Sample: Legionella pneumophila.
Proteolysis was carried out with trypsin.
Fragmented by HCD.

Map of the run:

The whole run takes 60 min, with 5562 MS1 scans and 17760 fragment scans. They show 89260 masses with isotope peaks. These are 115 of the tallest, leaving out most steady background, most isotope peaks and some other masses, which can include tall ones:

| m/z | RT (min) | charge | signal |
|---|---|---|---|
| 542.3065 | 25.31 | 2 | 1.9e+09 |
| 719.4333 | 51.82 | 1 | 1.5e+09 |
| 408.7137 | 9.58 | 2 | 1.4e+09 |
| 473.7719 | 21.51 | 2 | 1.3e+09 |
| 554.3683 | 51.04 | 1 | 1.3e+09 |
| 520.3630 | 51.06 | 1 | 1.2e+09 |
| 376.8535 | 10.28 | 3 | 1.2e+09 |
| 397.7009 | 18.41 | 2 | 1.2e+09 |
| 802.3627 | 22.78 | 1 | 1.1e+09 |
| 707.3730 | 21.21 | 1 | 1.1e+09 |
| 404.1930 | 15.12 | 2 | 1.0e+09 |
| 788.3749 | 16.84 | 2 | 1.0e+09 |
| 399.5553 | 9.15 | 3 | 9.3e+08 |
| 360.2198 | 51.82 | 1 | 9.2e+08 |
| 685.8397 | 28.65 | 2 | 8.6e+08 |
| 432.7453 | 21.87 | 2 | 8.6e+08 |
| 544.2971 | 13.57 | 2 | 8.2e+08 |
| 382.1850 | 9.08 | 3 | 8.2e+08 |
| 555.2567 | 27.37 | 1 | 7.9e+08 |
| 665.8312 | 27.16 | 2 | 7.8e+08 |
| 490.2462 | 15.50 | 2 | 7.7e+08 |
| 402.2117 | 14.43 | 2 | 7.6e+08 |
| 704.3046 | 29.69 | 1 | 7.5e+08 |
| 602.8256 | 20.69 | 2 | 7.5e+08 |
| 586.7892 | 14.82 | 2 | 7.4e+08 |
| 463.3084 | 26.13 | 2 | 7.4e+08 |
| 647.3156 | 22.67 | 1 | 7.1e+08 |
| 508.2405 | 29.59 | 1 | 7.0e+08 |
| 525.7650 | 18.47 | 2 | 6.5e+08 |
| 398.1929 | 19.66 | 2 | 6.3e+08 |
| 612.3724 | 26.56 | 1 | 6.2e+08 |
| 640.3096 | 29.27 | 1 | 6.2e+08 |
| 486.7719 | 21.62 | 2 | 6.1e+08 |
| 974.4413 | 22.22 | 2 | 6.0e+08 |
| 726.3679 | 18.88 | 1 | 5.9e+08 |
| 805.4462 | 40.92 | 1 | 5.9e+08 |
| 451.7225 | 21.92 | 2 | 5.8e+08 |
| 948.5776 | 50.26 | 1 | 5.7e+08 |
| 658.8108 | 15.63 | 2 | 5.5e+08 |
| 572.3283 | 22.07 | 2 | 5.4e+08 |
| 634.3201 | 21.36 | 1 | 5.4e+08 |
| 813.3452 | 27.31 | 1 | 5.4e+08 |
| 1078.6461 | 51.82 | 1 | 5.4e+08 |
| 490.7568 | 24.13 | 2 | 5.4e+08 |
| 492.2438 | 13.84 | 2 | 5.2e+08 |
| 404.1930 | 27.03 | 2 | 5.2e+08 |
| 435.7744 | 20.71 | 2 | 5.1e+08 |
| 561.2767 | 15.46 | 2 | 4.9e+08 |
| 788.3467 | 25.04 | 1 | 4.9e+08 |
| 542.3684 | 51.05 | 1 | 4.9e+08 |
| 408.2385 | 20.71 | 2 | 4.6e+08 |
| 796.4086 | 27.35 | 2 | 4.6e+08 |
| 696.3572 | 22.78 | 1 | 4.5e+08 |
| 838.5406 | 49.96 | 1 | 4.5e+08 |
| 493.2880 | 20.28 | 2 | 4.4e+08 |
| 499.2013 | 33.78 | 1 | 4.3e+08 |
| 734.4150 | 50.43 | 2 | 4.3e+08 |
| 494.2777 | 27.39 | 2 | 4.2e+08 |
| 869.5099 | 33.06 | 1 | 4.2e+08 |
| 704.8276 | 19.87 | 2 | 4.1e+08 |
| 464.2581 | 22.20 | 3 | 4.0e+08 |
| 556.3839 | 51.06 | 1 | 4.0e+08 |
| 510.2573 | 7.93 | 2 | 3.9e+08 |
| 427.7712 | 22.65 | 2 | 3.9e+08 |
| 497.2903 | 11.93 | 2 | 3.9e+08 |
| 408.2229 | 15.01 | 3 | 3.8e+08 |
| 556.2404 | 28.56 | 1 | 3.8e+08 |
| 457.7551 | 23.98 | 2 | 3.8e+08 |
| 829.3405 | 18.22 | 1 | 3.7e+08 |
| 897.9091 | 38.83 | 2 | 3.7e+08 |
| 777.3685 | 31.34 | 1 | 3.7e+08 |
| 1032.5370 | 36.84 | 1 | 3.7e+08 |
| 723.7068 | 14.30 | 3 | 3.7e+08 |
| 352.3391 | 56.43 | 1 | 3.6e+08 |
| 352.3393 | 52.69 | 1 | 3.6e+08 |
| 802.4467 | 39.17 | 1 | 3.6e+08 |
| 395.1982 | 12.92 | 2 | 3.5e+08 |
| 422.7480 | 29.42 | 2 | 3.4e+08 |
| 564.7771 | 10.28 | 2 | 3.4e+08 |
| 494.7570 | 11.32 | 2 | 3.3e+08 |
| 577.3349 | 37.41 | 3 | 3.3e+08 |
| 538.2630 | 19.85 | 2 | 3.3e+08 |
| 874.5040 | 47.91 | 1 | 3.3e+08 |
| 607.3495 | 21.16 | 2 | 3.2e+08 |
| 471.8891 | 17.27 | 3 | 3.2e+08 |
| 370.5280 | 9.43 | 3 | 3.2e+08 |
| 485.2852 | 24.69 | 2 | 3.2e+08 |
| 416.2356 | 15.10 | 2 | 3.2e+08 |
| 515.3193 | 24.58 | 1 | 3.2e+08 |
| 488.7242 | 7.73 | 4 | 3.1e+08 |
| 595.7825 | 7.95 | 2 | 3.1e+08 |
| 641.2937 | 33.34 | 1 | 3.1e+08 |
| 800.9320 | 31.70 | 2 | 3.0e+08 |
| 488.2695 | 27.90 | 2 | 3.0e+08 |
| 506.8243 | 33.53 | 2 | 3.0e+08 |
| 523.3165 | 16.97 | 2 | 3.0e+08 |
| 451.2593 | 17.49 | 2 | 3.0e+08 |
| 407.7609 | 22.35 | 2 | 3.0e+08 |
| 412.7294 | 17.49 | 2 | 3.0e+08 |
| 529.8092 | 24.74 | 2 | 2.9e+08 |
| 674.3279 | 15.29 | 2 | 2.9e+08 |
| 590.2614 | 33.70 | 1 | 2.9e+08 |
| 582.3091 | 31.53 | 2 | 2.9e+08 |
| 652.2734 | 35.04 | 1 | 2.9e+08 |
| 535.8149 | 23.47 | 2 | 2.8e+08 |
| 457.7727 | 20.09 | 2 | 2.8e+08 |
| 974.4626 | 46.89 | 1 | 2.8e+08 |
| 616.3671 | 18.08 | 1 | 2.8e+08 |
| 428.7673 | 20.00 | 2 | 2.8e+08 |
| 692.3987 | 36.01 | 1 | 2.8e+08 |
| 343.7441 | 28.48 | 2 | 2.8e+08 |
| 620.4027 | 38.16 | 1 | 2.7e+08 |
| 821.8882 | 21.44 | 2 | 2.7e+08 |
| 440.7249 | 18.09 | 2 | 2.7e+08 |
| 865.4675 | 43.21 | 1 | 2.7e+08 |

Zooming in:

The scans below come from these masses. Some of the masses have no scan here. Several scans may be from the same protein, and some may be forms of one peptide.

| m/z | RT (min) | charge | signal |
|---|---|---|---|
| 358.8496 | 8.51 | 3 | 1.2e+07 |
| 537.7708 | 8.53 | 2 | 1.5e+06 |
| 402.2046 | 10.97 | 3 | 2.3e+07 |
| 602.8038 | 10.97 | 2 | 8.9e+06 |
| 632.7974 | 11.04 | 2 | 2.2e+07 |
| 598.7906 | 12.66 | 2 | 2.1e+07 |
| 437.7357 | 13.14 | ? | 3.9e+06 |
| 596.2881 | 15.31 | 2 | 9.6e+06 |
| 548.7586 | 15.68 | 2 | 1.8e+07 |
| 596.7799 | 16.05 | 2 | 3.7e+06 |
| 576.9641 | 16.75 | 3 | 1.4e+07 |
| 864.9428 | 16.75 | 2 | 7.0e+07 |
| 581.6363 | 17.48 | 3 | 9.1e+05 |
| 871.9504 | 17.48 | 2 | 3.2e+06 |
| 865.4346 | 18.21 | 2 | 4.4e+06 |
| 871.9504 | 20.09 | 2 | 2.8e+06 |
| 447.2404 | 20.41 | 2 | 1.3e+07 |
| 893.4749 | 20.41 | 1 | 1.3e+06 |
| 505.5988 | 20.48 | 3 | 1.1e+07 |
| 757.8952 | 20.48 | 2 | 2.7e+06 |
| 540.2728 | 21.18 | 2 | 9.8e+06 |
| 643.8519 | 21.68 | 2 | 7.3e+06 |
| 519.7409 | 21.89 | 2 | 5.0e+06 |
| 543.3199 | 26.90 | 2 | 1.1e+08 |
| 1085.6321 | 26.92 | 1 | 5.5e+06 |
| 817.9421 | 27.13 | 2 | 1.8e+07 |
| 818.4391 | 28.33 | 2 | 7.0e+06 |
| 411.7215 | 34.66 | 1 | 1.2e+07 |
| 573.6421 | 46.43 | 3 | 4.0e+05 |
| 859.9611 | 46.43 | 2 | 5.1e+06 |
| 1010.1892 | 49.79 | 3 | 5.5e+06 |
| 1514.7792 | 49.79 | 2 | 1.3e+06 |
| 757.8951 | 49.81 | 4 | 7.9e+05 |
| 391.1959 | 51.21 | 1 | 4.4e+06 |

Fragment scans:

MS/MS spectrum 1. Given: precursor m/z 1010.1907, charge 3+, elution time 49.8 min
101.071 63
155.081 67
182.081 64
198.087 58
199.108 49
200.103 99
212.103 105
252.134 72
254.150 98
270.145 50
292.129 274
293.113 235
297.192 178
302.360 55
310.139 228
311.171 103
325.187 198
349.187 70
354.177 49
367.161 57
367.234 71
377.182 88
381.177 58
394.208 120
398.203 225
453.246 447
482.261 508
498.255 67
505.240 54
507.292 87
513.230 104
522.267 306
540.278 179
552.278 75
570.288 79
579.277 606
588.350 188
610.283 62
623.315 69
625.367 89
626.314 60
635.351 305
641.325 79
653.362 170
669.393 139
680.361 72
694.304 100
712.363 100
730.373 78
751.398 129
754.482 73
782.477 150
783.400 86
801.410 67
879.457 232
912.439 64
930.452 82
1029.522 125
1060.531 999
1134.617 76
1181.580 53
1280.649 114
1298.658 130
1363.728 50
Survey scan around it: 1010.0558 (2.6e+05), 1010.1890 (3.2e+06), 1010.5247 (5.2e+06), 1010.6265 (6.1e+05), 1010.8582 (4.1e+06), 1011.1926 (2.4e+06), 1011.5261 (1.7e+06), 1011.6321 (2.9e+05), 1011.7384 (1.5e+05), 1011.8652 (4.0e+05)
Best candidate: GATTGSIAAAEVSTVPGGIQSIPGVLDPTAQY
Chance of being right: 0.90
Fragment annotation: 182.081: y1; 310.139: y2; 381.177: y3; 579.277: y5; 694.304: y6; 1060.531: y10; 730.373: b9; 801.410: b10; 930.452: b11; 1029.522: b12; 292.129: y2-18; 293.113: y2-17; 212.103: b3-18; 570.288: b7-18; 641.325: b8-18; 712.363: b9-18; 783.400: b10-18; 912.439: b11-18; 1298.658: b15-18; 101.071: a2; 252.134: int PTA-18; 254.150: int VPG; 270.145: int PTA; 311.171: int VPGG; 325.187: int PGGI; 367.234: int IPGV; 398.203: int PTAQ; 453.246: int PGGIQ; 482.261: int PGVLD; 540.278: int PGGIQS

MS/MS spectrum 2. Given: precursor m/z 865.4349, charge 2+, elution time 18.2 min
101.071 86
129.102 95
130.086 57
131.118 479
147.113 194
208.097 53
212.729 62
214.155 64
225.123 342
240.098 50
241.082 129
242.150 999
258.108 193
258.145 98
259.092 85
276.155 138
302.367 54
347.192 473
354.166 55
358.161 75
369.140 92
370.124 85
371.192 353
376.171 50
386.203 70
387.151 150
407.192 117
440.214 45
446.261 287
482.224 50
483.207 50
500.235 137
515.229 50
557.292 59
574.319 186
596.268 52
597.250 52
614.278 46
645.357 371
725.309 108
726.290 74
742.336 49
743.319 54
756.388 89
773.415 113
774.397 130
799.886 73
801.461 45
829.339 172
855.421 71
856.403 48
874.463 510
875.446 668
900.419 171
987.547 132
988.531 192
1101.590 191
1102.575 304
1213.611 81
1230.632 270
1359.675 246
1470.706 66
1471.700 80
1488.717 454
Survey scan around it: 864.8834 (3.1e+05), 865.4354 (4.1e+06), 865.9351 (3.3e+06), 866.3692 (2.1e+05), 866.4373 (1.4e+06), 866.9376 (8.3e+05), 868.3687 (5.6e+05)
Best candidate: LQEEQNVTQAEIAEK
Chance of being right: 0.99
Fragment annotation: 147.113: y1; 276.155: y2; 347.192: y3; 988.531: y9; 1102.575: y10; 1230.632: y11; 1359.675: y12; 1488.717: y13; 242.150: b2; 371.192: b3; 500.235: b4; 742.336: b6; 129.102: y1-18; 130.086: y1-17; 258.145: y2-18; 1213.611: y11-17; 1470.706: y13-18; 1471.700: y13-17; 799.886: y14-18(2+); 225.123: b2-17; 354.166: b3-17; 482.224: b4-18; 483.207: b4-17; 725.309: b6-17; 214.155: a2; 240.098: int QE-18; 241.082: int EE-18; 258.108: int QE; 259.092: int EE; 369.140: int QEE-18; 387.151: int QEE; 101.071: imm. Q

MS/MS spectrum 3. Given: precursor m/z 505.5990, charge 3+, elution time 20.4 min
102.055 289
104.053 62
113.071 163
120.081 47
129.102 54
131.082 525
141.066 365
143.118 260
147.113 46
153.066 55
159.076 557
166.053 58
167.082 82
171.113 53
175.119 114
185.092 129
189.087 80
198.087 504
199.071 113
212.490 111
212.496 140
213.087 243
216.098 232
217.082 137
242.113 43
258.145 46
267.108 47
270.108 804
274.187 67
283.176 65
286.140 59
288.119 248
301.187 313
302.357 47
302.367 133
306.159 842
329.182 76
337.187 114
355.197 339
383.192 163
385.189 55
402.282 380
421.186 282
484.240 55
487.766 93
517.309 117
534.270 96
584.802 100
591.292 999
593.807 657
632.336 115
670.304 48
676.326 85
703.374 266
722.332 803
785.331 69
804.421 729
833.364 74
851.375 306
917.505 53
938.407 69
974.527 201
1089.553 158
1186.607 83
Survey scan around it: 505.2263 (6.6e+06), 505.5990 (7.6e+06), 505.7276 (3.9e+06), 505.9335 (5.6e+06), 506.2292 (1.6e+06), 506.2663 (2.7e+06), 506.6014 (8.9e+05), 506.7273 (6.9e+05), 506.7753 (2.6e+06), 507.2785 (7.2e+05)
Best candidate: ASGLPDGITADDVRK
Chance of being right: 0.99
Fragment annotation: 147.113: y1; 402.282: y3; 517.309: y4; 632.336: y5; 703.374: y6; 804.421: y7; 917.505: y8; 974.527: y9; 487.766: y9(2+); 1089.553: y10; 1186.607: y11; 593.807: y11(2+); 159.076: b2; 216.098: b3; 329.182: b4; 129.102: y1-18; 584.802: y11-18(2+); 141.066: b2-18; 198.087: b3-18; 676.326: b14-17(2+); 131.082: a2; 301.187: a4; 258.145: int SGL; 270.108: int PDG; 286.140: int DGI; 355.197: int SGLP; 383.192: int GLPD; 484.240: int PDGIT
Probably co-isolated: ASEMGLDMR, 2+, precursor 505.23. Ions: 175.119: y1; 288.119: b3; 306.159: y2; 421.186: y3; 534.270: y4; 591.292: y5; 722.332: y6; 851.375: y7; 938.407: y8

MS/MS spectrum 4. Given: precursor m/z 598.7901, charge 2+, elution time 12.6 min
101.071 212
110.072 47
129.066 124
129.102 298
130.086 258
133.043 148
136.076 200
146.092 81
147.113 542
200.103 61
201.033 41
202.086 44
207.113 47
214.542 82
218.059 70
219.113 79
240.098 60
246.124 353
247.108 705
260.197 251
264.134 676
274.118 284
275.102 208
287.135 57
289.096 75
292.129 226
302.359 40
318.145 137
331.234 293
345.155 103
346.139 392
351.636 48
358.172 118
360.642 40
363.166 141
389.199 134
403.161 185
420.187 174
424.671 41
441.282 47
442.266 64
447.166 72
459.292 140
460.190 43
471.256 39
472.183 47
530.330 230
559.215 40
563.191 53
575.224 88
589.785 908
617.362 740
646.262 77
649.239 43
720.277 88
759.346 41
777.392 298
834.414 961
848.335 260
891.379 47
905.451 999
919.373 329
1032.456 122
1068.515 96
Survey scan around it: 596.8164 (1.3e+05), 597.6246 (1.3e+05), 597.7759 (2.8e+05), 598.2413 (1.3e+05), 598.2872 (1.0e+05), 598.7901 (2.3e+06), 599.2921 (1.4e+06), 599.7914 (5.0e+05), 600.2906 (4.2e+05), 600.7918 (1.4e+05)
Best candidate: QYAGC[Carbamidomethyl]SAQALK
Chance of being right: 0.99
Fragment annotation: 147.113: y1; 260.197: y2; 331.234: y3; 459.292: y4; 530.330: y5; 617.362: y6; 777.392: y7; 389.199: y7(2+); 834.414: y8; 905.451: y9; 1068.515: y10; 292.129: b2; 363.166: b3; 420.187: b4; 129.102: y1-18; 130.086: y1-17; 441.282: y4-18; 442.266: y4-17; 274.118: b2-18; 275.102: b2-17; 345.155: b3-18; 346.139: b3-17; 403.161: b4-17; 563.191: b5-17; 649.239: b6-18; 720.277: b7-18; 848.335: b8-18; 919.373: b9-18; 1032.456: b10-18; 101.071: a1; 264.134: a2; 589.785: prec-18(2+); 129.066: int AG; 200.103: int AQ; 218.059: int GC[Carbamidomethyl]; 287.135: int SAQ; 289.096: int AGC[Carbamidomethyl]; 358.172: int SAQA; 447.166: int C[Carbamidomethyl]SAQ; 133.043: imm. C(cam); 136.076: imm. Y

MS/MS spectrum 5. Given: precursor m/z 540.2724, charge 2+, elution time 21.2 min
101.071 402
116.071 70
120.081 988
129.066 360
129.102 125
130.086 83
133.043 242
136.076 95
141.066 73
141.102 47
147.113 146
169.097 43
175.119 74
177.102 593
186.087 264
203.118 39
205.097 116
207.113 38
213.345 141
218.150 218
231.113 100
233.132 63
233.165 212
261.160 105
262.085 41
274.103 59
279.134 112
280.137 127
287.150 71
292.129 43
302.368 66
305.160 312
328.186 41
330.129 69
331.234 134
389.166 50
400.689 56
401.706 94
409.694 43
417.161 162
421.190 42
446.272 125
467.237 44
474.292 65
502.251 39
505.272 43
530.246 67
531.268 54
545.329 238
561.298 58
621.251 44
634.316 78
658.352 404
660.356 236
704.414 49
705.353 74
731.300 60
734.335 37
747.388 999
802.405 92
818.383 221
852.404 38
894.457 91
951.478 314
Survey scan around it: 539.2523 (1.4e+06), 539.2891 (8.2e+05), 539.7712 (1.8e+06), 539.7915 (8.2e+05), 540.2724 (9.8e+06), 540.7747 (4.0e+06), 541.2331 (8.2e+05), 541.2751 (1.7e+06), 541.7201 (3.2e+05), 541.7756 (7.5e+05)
Best candidate: GAGFSDAE[Methyl]IAK
Chance of being right: 0.90
Fragment annotation: 147.113: y1; 218.150: y2; 331.234: y3; 474.292: y4; 545.329: y5; 660.356: y6; 747.388: y7; 894.457: y8; 951.478: y9; 129.066: b2; 186.087: b3; 129.102: y1-18; 130.086: y1-17; 467.237: y9-18(2+); 731.300: b8-18; 101.071: a2; 531.268: prec-18(2+); 177.102: int GF-28; 205.097: int GF; 274.103: int SDA; 292.129: int GFS; 328.186: int AE[Methyl]I; 330.129: int DAE[Methyl]; 417.161: int SDAE[Methyl]; 120.081: imm. F

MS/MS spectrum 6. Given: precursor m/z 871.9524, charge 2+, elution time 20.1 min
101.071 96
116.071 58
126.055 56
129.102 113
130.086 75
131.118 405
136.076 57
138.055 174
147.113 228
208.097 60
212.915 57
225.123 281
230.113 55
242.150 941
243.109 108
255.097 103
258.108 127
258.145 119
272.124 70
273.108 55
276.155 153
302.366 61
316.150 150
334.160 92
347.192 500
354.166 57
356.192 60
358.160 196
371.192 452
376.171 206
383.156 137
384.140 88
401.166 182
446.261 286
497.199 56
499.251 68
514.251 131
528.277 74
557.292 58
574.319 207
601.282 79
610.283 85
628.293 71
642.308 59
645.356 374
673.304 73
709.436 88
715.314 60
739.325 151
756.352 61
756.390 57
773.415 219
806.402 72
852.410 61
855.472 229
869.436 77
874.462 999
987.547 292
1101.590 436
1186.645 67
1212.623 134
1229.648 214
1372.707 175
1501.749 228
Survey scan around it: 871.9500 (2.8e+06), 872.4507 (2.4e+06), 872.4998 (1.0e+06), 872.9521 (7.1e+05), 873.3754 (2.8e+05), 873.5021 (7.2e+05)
Best candidate: LQEE[Methyl]QNITQAQVAEK
Chance of being right: 0.90
Fragment annotation: 147.113: y1; 276.155: y2; 347.192: y3; 446.261: y4; 574.319: y5; 645.356: y6; 773.415: y7; 874.462: y8; 987.547: y9; 1101.590: y10; 1229.648: y11; 1372.707: y12; 1501.749: y13; 242.150: b2; 371.192: b3; 514.251: b4; 642.308: b5; 756.352: b6; 869.436: b7; 129.102: y1-18; 130.086: y1-17; 258.145: y2-18; 557.292: y5-17; 756.390: y7-17; 1212.623: y11-17; 806.402: y14-18(2+); 225.123: b2-17; 354.166: b3-17; 739.325: b6-17; 852.410: b7-17; 230.113: int TQ; 243.109: int QN; 255.097: int EE[Methyl]-18; 258.108: int QE; 272.124: int E[Methyl]Q; 273.108: int EE[Methyl]; 356.192: int QNI; 383.156: int QEE[Methyl]-18; 401.166: int QEE[Methyl]; 499.251: int E[Methyl]QNI; 101.071: imm. Q

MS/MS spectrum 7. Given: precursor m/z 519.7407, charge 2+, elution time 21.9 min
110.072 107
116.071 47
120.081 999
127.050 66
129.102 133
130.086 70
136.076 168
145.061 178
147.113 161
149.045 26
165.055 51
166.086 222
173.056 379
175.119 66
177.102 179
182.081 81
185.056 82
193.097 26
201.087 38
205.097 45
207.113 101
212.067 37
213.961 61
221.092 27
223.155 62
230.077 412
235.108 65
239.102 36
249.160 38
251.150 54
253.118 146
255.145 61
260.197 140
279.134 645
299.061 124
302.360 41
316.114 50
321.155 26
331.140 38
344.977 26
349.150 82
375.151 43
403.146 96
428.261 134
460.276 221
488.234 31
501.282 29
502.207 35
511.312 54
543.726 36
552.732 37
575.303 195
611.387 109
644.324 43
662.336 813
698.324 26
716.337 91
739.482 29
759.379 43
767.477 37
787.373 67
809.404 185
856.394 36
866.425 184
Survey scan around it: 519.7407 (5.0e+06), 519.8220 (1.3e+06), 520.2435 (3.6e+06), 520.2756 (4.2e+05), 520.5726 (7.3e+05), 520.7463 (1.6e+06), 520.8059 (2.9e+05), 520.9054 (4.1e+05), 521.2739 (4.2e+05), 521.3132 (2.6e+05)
Best candidate: DGGFSDGE[Methyl]LK
Chance of being right: 0.90
Fragment annotation: 147.113: y1; 260.197: y2; 460.276: y4; 575.303: y5; 662.336: y6; 809.404: y7; 866.425: y8; 173.056: b2; 230.077: b3; 129.102: y1-18; 130.086: y1-17; 644.324: y6-18; 212.067: b3-18; 145.061: a2; 177.102: int GF-28; 201.087: int GE[Methyl]; 205.097: int GF; 207.113: int FS-28; 235.108: int FS; 316.114: int DGE[Methyl]; 349.150: int GGFS; 403.146: int SDGE[Methyl]; 120.081: imm. F

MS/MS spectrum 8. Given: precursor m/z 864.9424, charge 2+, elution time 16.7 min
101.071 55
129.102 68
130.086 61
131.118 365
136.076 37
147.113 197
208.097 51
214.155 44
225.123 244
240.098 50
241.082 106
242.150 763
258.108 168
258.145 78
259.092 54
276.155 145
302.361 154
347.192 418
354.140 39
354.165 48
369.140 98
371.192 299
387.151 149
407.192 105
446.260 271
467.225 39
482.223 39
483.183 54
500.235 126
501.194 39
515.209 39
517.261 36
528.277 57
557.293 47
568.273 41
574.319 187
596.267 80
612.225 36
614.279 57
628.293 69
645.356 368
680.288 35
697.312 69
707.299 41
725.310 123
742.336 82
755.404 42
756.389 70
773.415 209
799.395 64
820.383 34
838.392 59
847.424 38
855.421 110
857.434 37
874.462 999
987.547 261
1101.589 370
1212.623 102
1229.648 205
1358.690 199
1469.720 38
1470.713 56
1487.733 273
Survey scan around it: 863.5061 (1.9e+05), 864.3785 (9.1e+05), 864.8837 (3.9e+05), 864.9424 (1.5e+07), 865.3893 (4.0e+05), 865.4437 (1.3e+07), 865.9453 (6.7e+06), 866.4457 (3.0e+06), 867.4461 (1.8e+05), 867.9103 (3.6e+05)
Relative to scan 6, this peptide measures about 14.02 Da lighter. The peaks in common include that scan's y4, y5, y6, y7, y8, y9, y10 and y11. Shifted by that mass: scan 6's b4 to 500.235, b5 to 628.293, b6 to 742.336, b7 to 855.421, y12 to 1358.690.
Best candidate: LQEEQNITQAQVAEK
Chance of being right: 0.99
Fragment annotation: 147.113: y1; 276.155: y2; 347.192: y3; 446.260: y4; 574.319: y5; 645.356: y6; 773.415: y7; 874.462: y8; 987.547: y9; 1101.589: y10; 1229.648: y11; 1358.690: y12; 1487.733: y13; 242.150: b2; 371.192: b3; 500.235: b4; 628.293: b5; 742.336: b6; 855.421: b7; 129.102: y1-18; 130.086: y1-17; 258.145: y2-18; 557.293: y5-17; 755.404: y7-18; 756.389: y7-17; 857.434: y8-17; 1212.623: y11-17; 1469.720: y13-18; 1470.713: y13-17; 799.395: y14-18(2+); 225.123: b2-17; 354.165: b3-17; 482.223: b4-18; 725.310: b6-17; 838.392: b7-17; 214.155: a2; 240.098: int QE-18; 241.082: int EE-18; 258.108: int QE; 259.092: int EE; 369.140: int QEE-18; 387.151: int QEE; 501.194: int EEQN; 515.209: int QEEQ; 101.071: imm. Q

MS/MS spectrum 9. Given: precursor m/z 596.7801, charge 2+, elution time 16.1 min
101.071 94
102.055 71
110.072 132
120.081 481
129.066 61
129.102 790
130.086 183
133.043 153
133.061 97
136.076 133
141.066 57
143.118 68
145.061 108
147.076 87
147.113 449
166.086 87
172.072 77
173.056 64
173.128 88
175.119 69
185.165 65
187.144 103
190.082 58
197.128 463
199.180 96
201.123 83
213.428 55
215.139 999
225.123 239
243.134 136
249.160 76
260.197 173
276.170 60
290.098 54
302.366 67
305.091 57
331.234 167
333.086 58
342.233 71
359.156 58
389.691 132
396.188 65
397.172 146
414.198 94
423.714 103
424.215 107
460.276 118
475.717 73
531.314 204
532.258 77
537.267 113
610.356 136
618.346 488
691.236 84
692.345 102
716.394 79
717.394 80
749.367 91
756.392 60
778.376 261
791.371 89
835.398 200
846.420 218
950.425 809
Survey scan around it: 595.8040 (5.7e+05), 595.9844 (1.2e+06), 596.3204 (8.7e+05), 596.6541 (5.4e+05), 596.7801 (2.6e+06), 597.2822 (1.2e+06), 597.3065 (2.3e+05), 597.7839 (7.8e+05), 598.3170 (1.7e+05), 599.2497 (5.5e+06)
Best candidate: ELN[Deamidated]GC[Carbamidomethyl]SAEALK
Chance of being right: 0.99
Fragment annotation: 147.113: y1; 260.197: y2; 331.234: y3; 460.276: y4; 531.314: y5; 618.346: y6; 778.376: y7; 389.691: y7(2+); 835.398: y8; 950.425: y9; 475.717: y9(2+); 532.258: y10(2+); 243.134: b2; 129.102: y1-18; 130.086: y1-17; 225.123: b2-18; 397.172: b4-18; 102.055: a1; 215.139: a2; 145.061: int N[Deamidated]G-28; 173.056: int N[Deamidated]G; 305.091: int GC[Carbamidomethyl]S; 333.086: int N[Deamidated]GC[Carbamidomethyl]; 359.156: int SAEA; 133.043: imm. C(cam)

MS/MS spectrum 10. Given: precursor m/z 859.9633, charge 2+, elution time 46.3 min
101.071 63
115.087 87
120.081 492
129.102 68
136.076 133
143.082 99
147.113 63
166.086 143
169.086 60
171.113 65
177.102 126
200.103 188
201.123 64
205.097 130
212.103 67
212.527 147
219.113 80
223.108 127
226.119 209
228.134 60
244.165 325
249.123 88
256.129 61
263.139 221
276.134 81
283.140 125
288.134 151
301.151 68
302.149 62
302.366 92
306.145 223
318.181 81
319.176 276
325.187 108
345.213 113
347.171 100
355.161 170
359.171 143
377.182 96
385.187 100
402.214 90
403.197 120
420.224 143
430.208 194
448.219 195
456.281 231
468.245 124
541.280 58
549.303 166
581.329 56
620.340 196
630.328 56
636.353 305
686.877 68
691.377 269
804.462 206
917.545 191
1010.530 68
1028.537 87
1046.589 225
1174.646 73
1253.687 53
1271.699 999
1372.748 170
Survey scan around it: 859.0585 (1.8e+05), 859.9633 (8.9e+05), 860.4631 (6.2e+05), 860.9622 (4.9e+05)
Best candidate: AAGFTPQELLAAGFTPK
Chance of being right: 0.99
Fragment annotation: 147.113: y1; 244.165: y2; 345.213: y3; 549.303: y5; 620.340: y6; 691.377: y7; 804.462: y8; 917.545: y9; 1046.589: y10; 1174.646: y11; 1271.699: y12; 636.353: y12(2+); 1372.748: y13; 686.877: y13(2+); 143.082: b2; 200.103: b3; 347.171: b4; 448.219: b5; 1028.537: b10; 129.102: y1-18; 1253.687: y12-18; 430.208: b5-18; 1010.530: b10-18; 115.087: a2; 319.176: a4; 420.224: a5; 177.102: int GF-28; 205.097: int GF; 226.119: int PQ; 249.123: int FT; 276.134: int AGF; 288.134: int GFT-18; 306.145: int GFT; 355.161: int PQE; 377.182: int AGFT; 403.197: int GFTP; 468.245: int PQEL; 581.329: int PQELL; 101.071: imm. Q; 120.081: imm. F

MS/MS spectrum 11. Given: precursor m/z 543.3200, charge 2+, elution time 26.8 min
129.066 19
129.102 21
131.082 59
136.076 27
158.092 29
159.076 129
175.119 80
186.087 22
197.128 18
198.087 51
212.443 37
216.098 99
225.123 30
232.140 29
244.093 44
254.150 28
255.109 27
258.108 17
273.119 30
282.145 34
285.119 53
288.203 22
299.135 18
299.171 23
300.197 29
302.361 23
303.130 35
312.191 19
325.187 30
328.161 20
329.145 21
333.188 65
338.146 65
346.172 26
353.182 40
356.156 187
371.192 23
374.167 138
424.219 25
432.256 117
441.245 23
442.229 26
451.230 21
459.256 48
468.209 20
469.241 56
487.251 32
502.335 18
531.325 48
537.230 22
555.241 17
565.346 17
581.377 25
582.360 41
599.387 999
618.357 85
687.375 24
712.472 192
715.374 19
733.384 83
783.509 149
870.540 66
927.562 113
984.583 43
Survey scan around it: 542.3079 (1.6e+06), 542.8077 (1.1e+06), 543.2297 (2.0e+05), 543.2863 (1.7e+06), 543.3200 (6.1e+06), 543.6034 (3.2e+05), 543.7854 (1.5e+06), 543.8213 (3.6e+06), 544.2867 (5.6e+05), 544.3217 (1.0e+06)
Best candidate: TGGSAIPTIIR
Chance of being right: 0.99
Fragment annotation: 175.119: y1; 288.203: y2; 502.335: y4; 599.387: y5; 300.197: y5(2+); 712.472: y6; 783.509: y7; 870.540: y8; 927.562: y9; 984.583: y10; 159.076: b2; 216.098: b3; 303.130: b4; 374.167: b5; 487.251: b6; 158.092: y1-17; 581.377: y5-18; 582.360: y5-17; 198.087: b3-18; 285.119: b4-18; 356.156: b5-18; 469.241: b6-18; 131.082: a2; 346.172: a5; 459.256: a6; 273.119: int GGSA; 312.191: int IPT

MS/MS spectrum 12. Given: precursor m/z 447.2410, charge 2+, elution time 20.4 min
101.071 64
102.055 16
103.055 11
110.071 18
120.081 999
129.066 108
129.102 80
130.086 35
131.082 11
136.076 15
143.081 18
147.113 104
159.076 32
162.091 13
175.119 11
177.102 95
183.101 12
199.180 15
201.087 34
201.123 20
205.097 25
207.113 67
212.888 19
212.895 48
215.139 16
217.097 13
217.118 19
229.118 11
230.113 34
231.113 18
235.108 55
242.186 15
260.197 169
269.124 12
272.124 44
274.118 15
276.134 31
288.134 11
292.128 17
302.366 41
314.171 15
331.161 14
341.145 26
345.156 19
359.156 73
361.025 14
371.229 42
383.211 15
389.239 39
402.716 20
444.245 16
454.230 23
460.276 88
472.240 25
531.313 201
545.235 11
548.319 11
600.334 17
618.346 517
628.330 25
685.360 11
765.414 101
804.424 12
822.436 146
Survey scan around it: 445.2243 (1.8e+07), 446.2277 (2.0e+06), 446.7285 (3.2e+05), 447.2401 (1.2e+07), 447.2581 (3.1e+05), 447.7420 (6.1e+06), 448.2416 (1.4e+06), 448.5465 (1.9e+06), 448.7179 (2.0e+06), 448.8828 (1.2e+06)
Best candidate: AGFSAAELK
Chance of being right: 0.99
Fragment annotation: 147.113: y1; 260.197: y2; 389.239: y3; 460.276: y4; 531.313: y5; 618.346: y6; 765.414: y7; 383.211: y7(2+); 822.436: y8; 129.066: b2; 276.134: b3; 129.102: y1-18; 130.086: y1-17; 242.186: y2-18; 371.229: y3-18; 600.334: y6-18; 804.424: y8-18; 402.716: y8-18(2+); 345.156: b4-18; 101.071: a2; 131.082: int SA-28; 143.081: int AA; 159.076: int SA; 177.102: int GF-28; 201.087: int AE; 205.097: int GF; 207.113: int FS-28; 217.097: int FS-18; 230.113: int SAA; 235.108: int FS; 272.124: int AAE; 274.118: int GFS-18; 292.128: int GFS; 314.171: int AEL; 359.156: int SAAE; 102.055: imm. E; 120.081: imm. F

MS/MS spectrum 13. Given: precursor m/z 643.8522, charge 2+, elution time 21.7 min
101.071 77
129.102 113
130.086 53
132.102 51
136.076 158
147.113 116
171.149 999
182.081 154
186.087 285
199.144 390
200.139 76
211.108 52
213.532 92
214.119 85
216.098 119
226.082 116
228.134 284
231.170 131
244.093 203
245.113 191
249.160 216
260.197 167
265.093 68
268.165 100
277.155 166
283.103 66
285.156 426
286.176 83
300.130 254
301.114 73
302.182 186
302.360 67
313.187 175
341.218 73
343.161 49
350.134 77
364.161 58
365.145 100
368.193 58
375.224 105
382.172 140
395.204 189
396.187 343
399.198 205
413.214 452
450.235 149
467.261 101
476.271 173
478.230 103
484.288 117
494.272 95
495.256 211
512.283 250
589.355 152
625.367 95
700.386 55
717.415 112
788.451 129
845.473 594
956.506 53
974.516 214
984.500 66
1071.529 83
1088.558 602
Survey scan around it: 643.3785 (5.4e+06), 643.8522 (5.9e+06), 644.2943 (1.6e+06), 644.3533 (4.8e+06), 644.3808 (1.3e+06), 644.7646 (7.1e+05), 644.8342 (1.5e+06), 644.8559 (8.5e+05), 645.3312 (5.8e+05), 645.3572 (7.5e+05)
Best candidate: VVNQ[Deamidated]GAQLTDLK
Chance of being right: 0.99
Fragment annotation: 147.113: y1; 260.197: y2; 375.224: y3; 476.271: y4; 589.355: y5; 717.415: y6; 788.451: y7; 845.473: y8; 974.516: y9; 1088.558: y10; 199.144: b2; 313.187: b3; 129.102: y1-18; 130.086: y1-17; 700.386: y6-17; 956.506: y9-18; 1071.529: y10-17; 171.149: a2; 301.114: int NQ[Deamidated]G; 343.161: int VNQ[Deamidated]; 101.071: imm. Q

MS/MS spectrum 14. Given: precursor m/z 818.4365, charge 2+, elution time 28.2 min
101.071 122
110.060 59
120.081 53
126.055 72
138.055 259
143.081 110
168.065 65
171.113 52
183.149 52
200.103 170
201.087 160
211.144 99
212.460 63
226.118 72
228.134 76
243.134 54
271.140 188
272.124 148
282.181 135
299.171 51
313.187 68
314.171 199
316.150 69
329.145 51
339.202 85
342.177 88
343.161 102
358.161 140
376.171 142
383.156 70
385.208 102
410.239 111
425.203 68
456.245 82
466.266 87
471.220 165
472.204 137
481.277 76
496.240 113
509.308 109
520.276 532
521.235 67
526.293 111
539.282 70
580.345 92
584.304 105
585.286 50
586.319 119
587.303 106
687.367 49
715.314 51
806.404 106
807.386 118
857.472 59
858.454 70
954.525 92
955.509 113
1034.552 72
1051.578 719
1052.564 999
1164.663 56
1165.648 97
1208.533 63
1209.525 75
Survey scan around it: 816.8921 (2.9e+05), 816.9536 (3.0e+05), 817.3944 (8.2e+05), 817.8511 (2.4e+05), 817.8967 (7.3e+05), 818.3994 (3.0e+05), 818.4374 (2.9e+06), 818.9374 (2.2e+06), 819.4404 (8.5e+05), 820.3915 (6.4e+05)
Best candidate: AAQ[Deamidated]AELPPGITPQDVK
Chance of being right: 0.75
Alternative assignments: AAQAELPPGITPQDVK picked at isotope +1 (0.20)
Fragment annotation, assuming the first: 586.319: y5; 687.367: y6; 857.472: y8; 954.525: y9; 1051.578: y10; 526.293: y10(2+); 1164.663: y11; 143.081: b2; 272.124: b3; 343.161: b4; 472.204: b5; 585.286: b6; 1034.552: y10-17; 314.171: int AEL; 466.266: int PPGIT; 101.071: imm. Q

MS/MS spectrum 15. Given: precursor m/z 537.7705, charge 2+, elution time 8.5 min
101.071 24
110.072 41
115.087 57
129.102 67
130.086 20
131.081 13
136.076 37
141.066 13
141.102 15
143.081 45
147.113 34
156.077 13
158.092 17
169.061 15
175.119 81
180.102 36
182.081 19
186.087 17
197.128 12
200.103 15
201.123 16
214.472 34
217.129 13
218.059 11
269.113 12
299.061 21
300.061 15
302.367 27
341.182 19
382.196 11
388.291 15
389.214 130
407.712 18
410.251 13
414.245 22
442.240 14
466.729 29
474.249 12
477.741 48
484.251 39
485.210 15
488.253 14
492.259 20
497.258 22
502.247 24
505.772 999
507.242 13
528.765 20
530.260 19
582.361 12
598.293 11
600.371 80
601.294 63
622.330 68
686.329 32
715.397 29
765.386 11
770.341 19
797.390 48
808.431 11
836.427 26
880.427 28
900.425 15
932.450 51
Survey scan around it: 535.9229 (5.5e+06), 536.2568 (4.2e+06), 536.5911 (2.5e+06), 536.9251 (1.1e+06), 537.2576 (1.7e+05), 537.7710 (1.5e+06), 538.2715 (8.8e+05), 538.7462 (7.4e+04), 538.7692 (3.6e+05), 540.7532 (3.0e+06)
Best candidate: AAGC[Carbamidomethyl]DPDKLK
Chance of being right: 0.90
Fragment annotation: 147.113: y1; 388.291: y3; 600.371: y5; 715.397: y6; 932.450: y8; 466.729: y8(2+); 502.247: y9(2+); 143.081: b2; 200.103: b3; 129.102: y1-18; 130.086: y1-17; 582.361: y5-18; 115.087: a2; 528.765: prec-18(2+)

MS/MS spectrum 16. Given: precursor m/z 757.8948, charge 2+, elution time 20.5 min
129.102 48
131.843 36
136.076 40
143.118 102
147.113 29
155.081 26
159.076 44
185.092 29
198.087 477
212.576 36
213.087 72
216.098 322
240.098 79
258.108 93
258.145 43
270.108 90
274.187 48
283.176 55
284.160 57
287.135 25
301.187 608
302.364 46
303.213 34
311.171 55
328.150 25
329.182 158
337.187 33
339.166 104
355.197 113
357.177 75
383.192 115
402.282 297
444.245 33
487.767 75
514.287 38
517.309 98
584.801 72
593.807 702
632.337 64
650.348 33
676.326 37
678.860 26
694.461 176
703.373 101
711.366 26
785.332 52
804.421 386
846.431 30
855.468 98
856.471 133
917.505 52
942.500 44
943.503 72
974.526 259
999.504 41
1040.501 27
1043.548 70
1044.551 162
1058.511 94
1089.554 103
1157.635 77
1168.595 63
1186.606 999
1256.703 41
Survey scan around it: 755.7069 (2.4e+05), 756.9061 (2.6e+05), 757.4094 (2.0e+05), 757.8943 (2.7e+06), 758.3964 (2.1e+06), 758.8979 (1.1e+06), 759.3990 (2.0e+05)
The same neutral mass as scan 3, in a different charge state and at about the same time. Shared peaks include that scan's y6, y7, y8, y9, y9(2+), y10, y11 and y11(2+).
Best candidate: ASGLPDGITADDVRK
Chance of being right: 0.99
Fragment annotation: 147.113: y1; 303.213: y2; 402.282: y3; 517.309: y4; 632.337: y5; 703.373: y6; 804.421: y7; 917.505: y8; 974.526: y9; 487.767: y9(2+); 1089.554: y10; 1186.606: y11; 593.807: y11(2+); 650.348: y12(2+); 678.860: y13(2+); 159.076: b2; 216.098: b3; 329.182: b4; 711.366: b8; 129.102: y1-18; 1168.595: y11-18; 584.801: y11-18(2+); 198.087: b3-18; 311.171: b4-18; 676.326: b14-17(2+); 301.187: a4; 185.092: int PD-28; 213.087: int PD; 258.145: int SGL; 270.108: int PDG; 355.197: int SGLP; 383.192: int GLPD

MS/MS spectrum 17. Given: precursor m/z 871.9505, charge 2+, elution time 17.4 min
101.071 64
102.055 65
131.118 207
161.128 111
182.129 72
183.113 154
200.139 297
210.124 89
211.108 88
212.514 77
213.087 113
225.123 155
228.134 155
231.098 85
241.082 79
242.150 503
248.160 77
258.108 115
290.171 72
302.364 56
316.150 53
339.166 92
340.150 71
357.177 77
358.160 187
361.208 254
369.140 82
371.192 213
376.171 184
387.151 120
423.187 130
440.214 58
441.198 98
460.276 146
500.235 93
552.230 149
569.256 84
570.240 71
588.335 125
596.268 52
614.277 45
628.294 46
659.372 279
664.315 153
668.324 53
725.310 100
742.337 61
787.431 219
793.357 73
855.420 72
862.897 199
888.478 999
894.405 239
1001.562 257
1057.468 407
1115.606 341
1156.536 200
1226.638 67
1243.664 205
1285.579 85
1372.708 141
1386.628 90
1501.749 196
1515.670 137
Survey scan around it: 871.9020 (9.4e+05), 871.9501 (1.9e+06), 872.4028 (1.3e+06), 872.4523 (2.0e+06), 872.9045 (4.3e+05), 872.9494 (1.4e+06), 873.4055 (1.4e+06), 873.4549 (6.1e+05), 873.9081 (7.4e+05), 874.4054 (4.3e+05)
The same precursor as scan 6, but 3 min earlier. A modification may sit on another residue here, which would move the fragments between the two sites. Shared peaks include that scan's b2, b3, y12 and y13.
Best candidate: LQEEQNITQAQVAE[Methyl]K
Chance of being right: 0.85
Alternative assignments: LQEEQNITQAQVAEK[Methyl] (0.05)
Fragment annotation, assuming the first: 290.171: y2; 361.208: y3; 460.276: y4; 588.335: y5; 659.372: y6; 787.431: y7; 888.478: y8; 1001.562: y9; 1115.606: y10; 1243.664: y11; 1372.708: y12; 1501.749: y13; 242.150: b2; 371.192: b3; 500.235: b4; 628.294: b5; 742.337: b6; 855.420: b7; 1226.638: y11-17; 225.123: b2-17; 725.310: b6-17; 200.139: int NI-28; 228.134: int NI; 258.108: int QE; 369.140: int QEE-18; 387.151: int QEE; 101.071: imm. Q; 102.055: imm. E

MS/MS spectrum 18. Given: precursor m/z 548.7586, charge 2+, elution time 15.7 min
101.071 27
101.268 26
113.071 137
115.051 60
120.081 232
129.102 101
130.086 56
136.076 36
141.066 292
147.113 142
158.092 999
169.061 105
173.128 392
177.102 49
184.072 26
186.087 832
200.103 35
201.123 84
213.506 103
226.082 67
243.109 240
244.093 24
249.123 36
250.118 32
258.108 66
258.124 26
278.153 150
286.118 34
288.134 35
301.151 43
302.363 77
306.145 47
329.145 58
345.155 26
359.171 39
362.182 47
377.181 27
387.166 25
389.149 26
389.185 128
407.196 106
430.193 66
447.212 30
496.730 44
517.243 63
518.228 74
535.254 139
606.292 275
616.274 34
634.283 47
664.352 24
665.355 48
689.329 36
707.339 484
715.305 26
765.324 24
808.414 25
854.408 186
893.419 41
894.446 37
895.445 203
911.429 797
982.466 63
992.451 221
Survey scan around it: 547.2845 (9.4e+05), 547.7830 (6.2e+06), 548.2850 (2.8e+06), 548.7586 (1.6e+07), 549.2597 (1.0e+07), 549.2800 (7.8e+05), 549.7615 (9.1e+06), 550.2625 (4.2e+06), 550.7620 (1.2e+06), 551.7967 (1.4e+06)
Best candidate: NAGFTAQEMK
Chance of being right: 0.99
Fragment annotation: 147.113: y1; 278.153: y2; 407.196: y3; 535.254: y4; 606.292: y5; 707.339: y6; 854.408: y7; 911.429: y8; 982.466: y9; 186.087: b2; 243.109: b3; 129.102: y1-18; 130.086: y1-17; 389.185: y3-18; 517.243: y4-18; 518.228: y4-17; 689.329: y6-18; 893.419: y8-18; 447.212: y8-18(2+); 169.061: b2-17; 226.082: b3-17; 158.092: a2; 200.103: int AQ; 249.123: int FT; 258.108: int QE; 288.134: int GFT-18; 301.151: int TAQ; 306.145: int GFT; 329.145: int AQE; 377.181: int AGFT; 389.149: int QEM; 430.193: int TAQE; 101.071: imm. Q; 120.081: imm. F

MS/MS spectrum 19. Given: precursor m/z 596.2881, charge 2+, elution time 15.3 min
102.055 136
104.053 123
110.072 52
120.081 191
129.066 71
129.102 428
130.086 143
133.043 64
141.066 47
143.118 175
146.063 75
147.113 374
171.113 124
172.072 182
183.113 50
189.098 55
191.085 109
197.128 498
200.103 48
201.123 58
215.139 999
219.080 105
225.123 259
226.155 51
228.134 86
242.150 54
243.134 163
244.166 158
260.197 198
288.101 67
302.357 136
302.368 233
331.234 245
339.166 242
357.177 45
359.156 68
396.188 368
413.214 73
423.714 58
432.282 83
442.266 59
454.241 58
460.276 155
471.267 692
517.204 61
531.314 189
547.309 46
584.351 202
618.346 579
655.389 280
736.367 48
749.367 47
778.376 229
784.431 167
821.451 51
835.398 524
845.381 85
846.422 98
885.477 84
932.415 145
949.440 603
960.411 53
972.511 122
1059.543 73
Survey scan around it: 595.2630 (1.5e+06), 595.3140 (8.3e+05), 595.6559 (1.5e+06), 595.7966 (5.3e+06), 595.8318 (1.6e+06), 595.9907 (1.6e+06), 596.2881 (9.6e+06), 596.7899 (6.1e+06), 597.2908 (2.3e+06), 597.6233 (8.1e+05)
Against scan 9, this peptide measures about 0.98 Da lighter. Shared peaks include scan 9's y1, y2, y3, y4, y5, y6, y7 and y8. Shifted by that mass: that scan's y9 to 949.440.
Best candidate: ELNGC[Carbamidomethyl]SAEALK
Chance of being right: 0.99
Fragment annotation: 147.113: y1; 260.197: y2; 331.234: y3; 460.276: y4; 531.314: y5; 618.346: y6; 778.376: y7; 835.398: y8; 949.440: y9; 243.134: b2; 357.177: b3; 129.102: y1-18; 130.086: y1-17; 442.266: y4-18; 932.415: y9-17; 225.123: b2-18; 339.166: b3-18; 396.188: b4-18; 102.055: a1; 215.139: a2; 172.072: int NG; 228.134: int LN; 359.156: int SAEA; 133.043: imm. C(cam)
Probably co-isolated: FKKPPINNPSDDATIK, 3+, precursor 595.66. Ions: 432.282: y4; 547.309: y5; 749.367: y7; 846.422: y8

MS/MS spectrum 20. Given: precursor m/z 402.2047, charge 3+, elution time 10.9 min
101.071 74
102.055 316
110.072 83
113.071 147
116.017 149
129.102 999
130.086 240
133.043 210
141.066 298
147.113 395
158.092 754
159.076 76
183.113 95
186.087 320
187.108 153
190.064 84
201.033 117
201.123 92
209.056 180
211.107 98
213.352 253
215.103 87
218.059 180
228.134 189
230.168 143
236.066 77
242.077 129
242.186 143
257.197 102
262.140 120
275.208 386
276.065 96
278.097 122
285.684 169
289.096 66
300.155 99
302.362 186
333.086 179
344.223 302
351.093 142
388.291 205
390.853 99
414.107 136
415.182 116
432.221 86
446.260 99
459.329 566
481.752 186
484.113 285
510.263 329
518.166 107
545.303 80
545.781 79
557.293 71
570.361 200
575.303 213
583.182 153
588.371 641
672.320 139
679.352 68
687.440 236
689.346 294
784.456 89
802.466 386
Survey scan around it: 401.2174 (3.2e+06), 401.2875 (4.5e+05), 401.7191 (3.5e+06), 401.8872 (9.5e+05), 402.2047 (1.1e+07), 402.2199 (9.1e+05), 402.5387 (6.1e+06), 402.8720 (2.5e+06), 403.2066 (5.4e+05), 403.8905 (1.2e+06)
Best candidate: NAGC[Carbamidomethyl]DVEALKK
Chance of being right: 0.99
Fragment annotation: 147.113: y1; 275.208: y2; 388.291: y3; 459.329: y4; 230.168: y4(2+); 588.371: y5; 687.440: y6; 344.223: y6(2+); 802.466: y7; 481.752: y8(2+); 510.263: y9(2+); 545.781: y10(2+); 186.087: b2; 518.166: b5; 129.102: y1-18; 130.086: y1-17; 257.197: y2-18; 570.361: y5-18; 285.684: y5-18(2+); 784.456: y7-18; 158.092: a2; 187.108: int DV-28; 190.064: int GC[Carbamidomethyl]-28; 215.103: int DV; 218.059: int GC[Carbamidomethyl]; 242.186: int LK; 276.065: int C[Carbamidomethyl]D; 289.096: int AGC[Carbamidomethyl]; 300.155: int VEA; 333.086: int GC[Carbamidomethyl]D; 415.182: int DVEA; 102.055: imm. E; 133.043: imm. C(cam)

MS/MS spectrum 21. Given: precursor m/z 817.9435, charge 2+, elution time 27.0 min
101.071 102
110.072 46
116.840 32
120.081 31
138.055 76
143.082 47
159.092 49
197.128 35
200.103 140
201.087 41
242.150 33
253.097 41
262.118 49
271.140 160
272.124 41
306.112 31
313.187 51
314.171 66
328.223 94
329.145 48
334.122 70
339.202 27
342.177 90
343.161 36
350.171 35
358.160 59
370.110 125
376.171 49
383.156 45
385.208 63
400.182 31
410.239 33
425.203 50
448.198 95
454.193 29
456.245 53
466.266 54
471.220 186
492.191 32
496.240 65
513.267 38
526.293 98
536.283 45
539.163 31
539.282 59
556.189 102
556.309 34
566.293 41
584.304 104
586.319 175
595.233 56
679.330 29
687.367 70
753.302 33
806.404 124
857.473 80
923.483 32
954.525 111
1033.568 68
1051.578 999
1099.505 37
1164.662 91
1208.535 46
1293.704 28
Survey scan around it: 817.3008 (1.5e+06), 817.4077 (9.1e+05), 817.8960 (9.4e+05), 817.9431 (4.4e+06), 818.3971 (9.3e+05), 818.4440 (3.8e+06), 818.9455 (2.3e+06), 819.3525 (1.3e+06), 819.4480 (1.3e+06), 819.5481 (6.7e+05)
Best candidate: AAQAELPPGITPQDVK
Chance of being right: 0.99
Fragment annotation: 586.319: y5; 687.367: y6; 857.473: y8; 954.525: y9; 1051.578: y10; 526.293: y10(2+); 1164.662: y11; 1293.704: y12; 143.082: b2; 271.140: b3; 342.177: b4; 471.220: b5; 584.304: b6; 1033.568: y10-18; 454.193: b5-17; 566.293: b6-18; 556.309: a6; 200.103: int AQ; 201.087: int AE; 314.171: int AEL; 329.145: int QAE; 343.161: int QDV; 400.182: int AQAE; 466.266: int PPGIT; 101.071: imm. Q

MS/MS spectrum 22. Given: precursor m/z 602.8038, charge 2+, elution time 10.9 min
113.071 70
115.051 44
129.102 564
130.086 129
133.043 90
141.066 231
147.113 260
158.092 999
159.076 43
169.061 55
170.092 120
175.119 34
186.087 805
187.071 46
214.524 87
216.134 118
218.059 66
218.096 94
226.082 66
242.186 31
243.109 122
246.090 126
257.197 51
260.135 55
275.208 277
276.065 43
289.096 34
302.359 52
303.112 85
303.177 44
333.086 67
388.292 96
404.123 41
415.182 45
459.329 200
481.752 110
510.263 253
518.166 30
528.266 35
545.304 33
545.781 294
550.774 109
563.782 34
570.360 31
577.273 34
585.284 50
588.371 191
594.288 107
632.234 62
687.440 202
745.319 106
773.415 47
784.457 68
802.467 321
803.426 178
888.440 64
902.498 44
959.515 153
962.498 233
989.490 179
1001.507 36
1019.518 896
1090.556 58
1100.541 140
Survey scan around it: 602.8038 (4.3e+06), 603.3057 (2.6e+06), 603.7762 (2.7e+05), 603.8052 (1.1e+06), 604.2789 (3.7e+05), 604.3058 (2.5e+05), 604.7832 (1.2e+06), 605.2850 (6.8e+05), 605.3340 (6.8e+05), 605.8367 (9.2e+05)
The same neutral mass as scan 20, at another charge and at about the same time. Recurring here: that scan's y3, y4, y5, y6, y7, y8(2+), y9(2+) and y10(2+).
Best candidate: NAGC[Carbamidomethyl]DVEALKK
Chance of being right: 0.99
Fragment annotation: 147.113: y1; 275.208: y2; 388.292: y3; 459.329: y4; 588.371: y5; 687.440: y6; 802.467: y7; 962.498: y8; 481.752: y8(2+); 1019.518: y9; 510.263: y9(2+); 1090.556: y10; 545.781: y10(2+); 186.087: b2; 243.109: b3; 518.166: b5; 129.102: y1-18; 130.086: y1-17; 257.197: y2-18; 570.360: y5-18; 784.457: y7-18; 1001.507: y9-18; 169.061: b2-17; 226.082: b3-17; 158.092: a2; 594.288: prec-17(2+); 218.059: int GC[Carbamidomethyl]; 242.186: int LK; 276.065: int C[Carbamidomethyl]D; 289.096: int AGC[Carbamidomethyl]; 333.086: int GC[Carbamidomethyl]D; 404.123: int AGC[Carbamidomethyl]D; 415.182: int DVEA; 133.043: imm. C(cam)

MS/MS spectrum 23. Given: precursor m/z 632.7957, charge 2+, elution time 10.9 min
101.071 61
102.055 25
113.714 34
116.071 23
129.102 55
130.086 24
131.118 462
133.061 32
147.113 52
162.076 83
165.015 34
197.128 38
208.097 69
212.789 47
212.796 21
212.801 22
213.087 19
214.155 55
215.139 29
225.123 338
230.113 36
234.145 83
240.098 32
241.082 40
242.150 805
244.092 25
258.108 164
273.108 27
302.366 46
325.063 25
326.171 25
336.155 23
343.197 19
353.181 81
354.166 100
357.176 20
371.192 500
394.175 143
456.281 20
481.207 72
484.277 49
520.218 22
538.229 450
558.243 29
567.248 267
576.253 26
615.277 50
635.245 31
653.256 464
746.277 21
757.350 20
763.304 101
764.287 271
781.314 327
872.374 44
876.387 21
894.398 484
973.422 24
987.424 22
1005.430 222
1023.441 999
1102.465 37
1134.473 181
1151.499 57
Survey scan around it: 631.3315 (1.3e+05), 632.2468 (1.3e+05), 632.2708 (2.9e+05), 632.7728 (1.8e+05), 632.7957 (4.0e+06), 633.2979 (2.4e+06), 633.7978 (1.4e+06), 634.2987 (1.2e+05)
Best candidate: IQELQDGSC[Carbamidomethyl]SK
Chance of being right: 0.99
Fragment annotation: 147.113: y1; 234.145: y2; 394.175: y3; 481.207: y4; 538.229: y5; 653.256: y6; 781.314: y7; 894.398: y8; 1023.441: y9; 1151.499: y10; 576.253: y10(2+); 242.150: b2; 371.192: b3; 484.277: b4; 129.102: y1-18; 130.086: y1-17; 520.218: y5-18; 635.245: y6-18; 763.304: y7-18; 764.287: y7-17; 876.387: y8-18; 1005.430: y9-18; 1134.473: y10-17; 567.248: y10-18(2+); 225.123: b2-17; 353.181: b3-18; 354.166: b3-17; 214.155: a2; 343.197: a3; 456.281: a4; 230.113: int QE-28; 240.098: int QE-18; 244.092: int QD; 258.108: int QE; 357.176: int LQD; 101.071: imm. Q; 102.055: imm. E

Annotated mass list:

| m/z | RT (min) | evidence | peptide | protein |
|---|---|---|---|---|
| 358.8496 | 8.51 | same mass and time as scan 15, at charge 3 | AAGC[Carbamidomethyl]DPDKLK | icmE |
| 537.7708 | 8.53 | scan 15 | AAGC[Carbamidomethyl]DPDKLK | icmE |
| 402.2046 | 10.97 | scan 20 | NAGC[Carbamidomethyl]DVEALKK | icmE |
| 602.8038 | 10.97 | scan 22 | NAGC[Carbamidomethyl]DVEALKK | icmE |
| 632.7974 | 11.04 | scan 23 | IQELQDGSC[Carbamidomethyl]SK | icmE |
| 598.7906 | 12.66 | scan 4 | QYAGC[Carbamidomethyl]SAQALK | icmE |
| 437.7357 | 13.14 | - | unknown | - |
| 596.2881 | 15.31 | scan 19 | ELNGC[Carbamidomethyl]SAEALK | icmE |
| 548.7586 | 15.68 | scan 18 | NAGFTAQEMK | icmE |
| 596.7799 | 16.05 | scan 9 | ELN[Deamidated]GC[Carbamidomethyl]SAEALK | icmE |
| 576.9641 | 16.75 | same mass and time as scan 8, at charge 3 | LQEEQNITQAQVAEK | icmE |
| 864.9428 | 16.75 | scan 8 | LQEEQNITQAQVAEK | icmE |
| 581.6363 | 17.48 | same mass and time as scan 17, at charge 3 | LQEEQNITQAQVAE[Methyl]K (site uncertain) | icmE |
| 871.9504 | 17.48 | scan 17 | LQEEQNITQAQVAE[Methyl]K (site uncertain) | icmE |
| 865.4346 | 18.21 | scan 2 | LQEEQNVTQAEIAEK | a variant or close relative of icmE |
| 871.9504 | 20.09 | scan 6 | LQEE[Methyl]QNITQAQVAEK | icmE |
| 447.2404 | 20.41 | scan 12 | AGFSAAELK | icmE |
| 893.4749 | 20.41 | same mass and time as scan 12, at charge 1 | AGFSAAELK | icmE |
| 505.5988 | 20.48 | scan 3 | ASGLPDGITADDVRK | icmE |
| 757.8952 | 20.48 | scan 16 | ASGLPDGITADDVRK | icmE |
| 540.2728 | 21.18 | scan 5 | GAGFSDAE[Methyl]IAK | icmE |
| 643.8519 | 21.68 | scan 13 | VVNQ[Deamidated]GAQLTDLK | icmE |
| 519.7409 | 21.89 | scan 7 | DGGFSDGE[Methyl]LK | icmE |
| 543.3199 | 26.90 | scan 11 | TGGSAIPTIIR | icmE |
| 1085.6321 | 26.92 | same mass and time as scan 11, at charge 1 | TGGSAIPTIIR | icmE |
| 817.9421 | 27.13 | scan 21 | AAQAELPPGITPQDVK | icmE |
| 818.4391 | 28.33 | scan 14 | AAQ[Deamidated]AELPPGITPQDVK (modification uncertain) | icmE |
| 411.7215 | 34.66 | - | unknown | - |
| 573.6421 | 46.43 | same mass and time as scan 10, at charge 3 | AAGFTPQELLAAGFTPK | icmE |
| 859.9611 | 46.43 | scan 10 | AAGFTPQELLAAGFTPK | icmE |
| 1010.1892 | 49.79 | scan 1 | GATTGSIAAAEVSTVPGGIQSIPGVLDPTAQY | icmE |
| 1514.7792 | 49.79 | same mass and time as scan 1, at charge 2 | GATTGSIAAAEVSTVPGGIQSIPGVLDPTAQY | icmE |
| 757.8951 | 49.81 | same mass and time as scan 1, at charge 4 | GATTGSIAAAEVSTVPGGIQSIPGVLDPTAQY | icmE |
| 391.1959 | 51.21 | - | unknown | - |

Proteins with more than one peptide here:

- Scans 1, 2, 3, 4, 5, 6, 7, 8, 9, 10, 11, 12, 13, 14, 15, 16, 17, 18, 19, 20, 21, 22 and 23: 17 peptides of IcmE protein (icmE, O53087) or of its close relatives.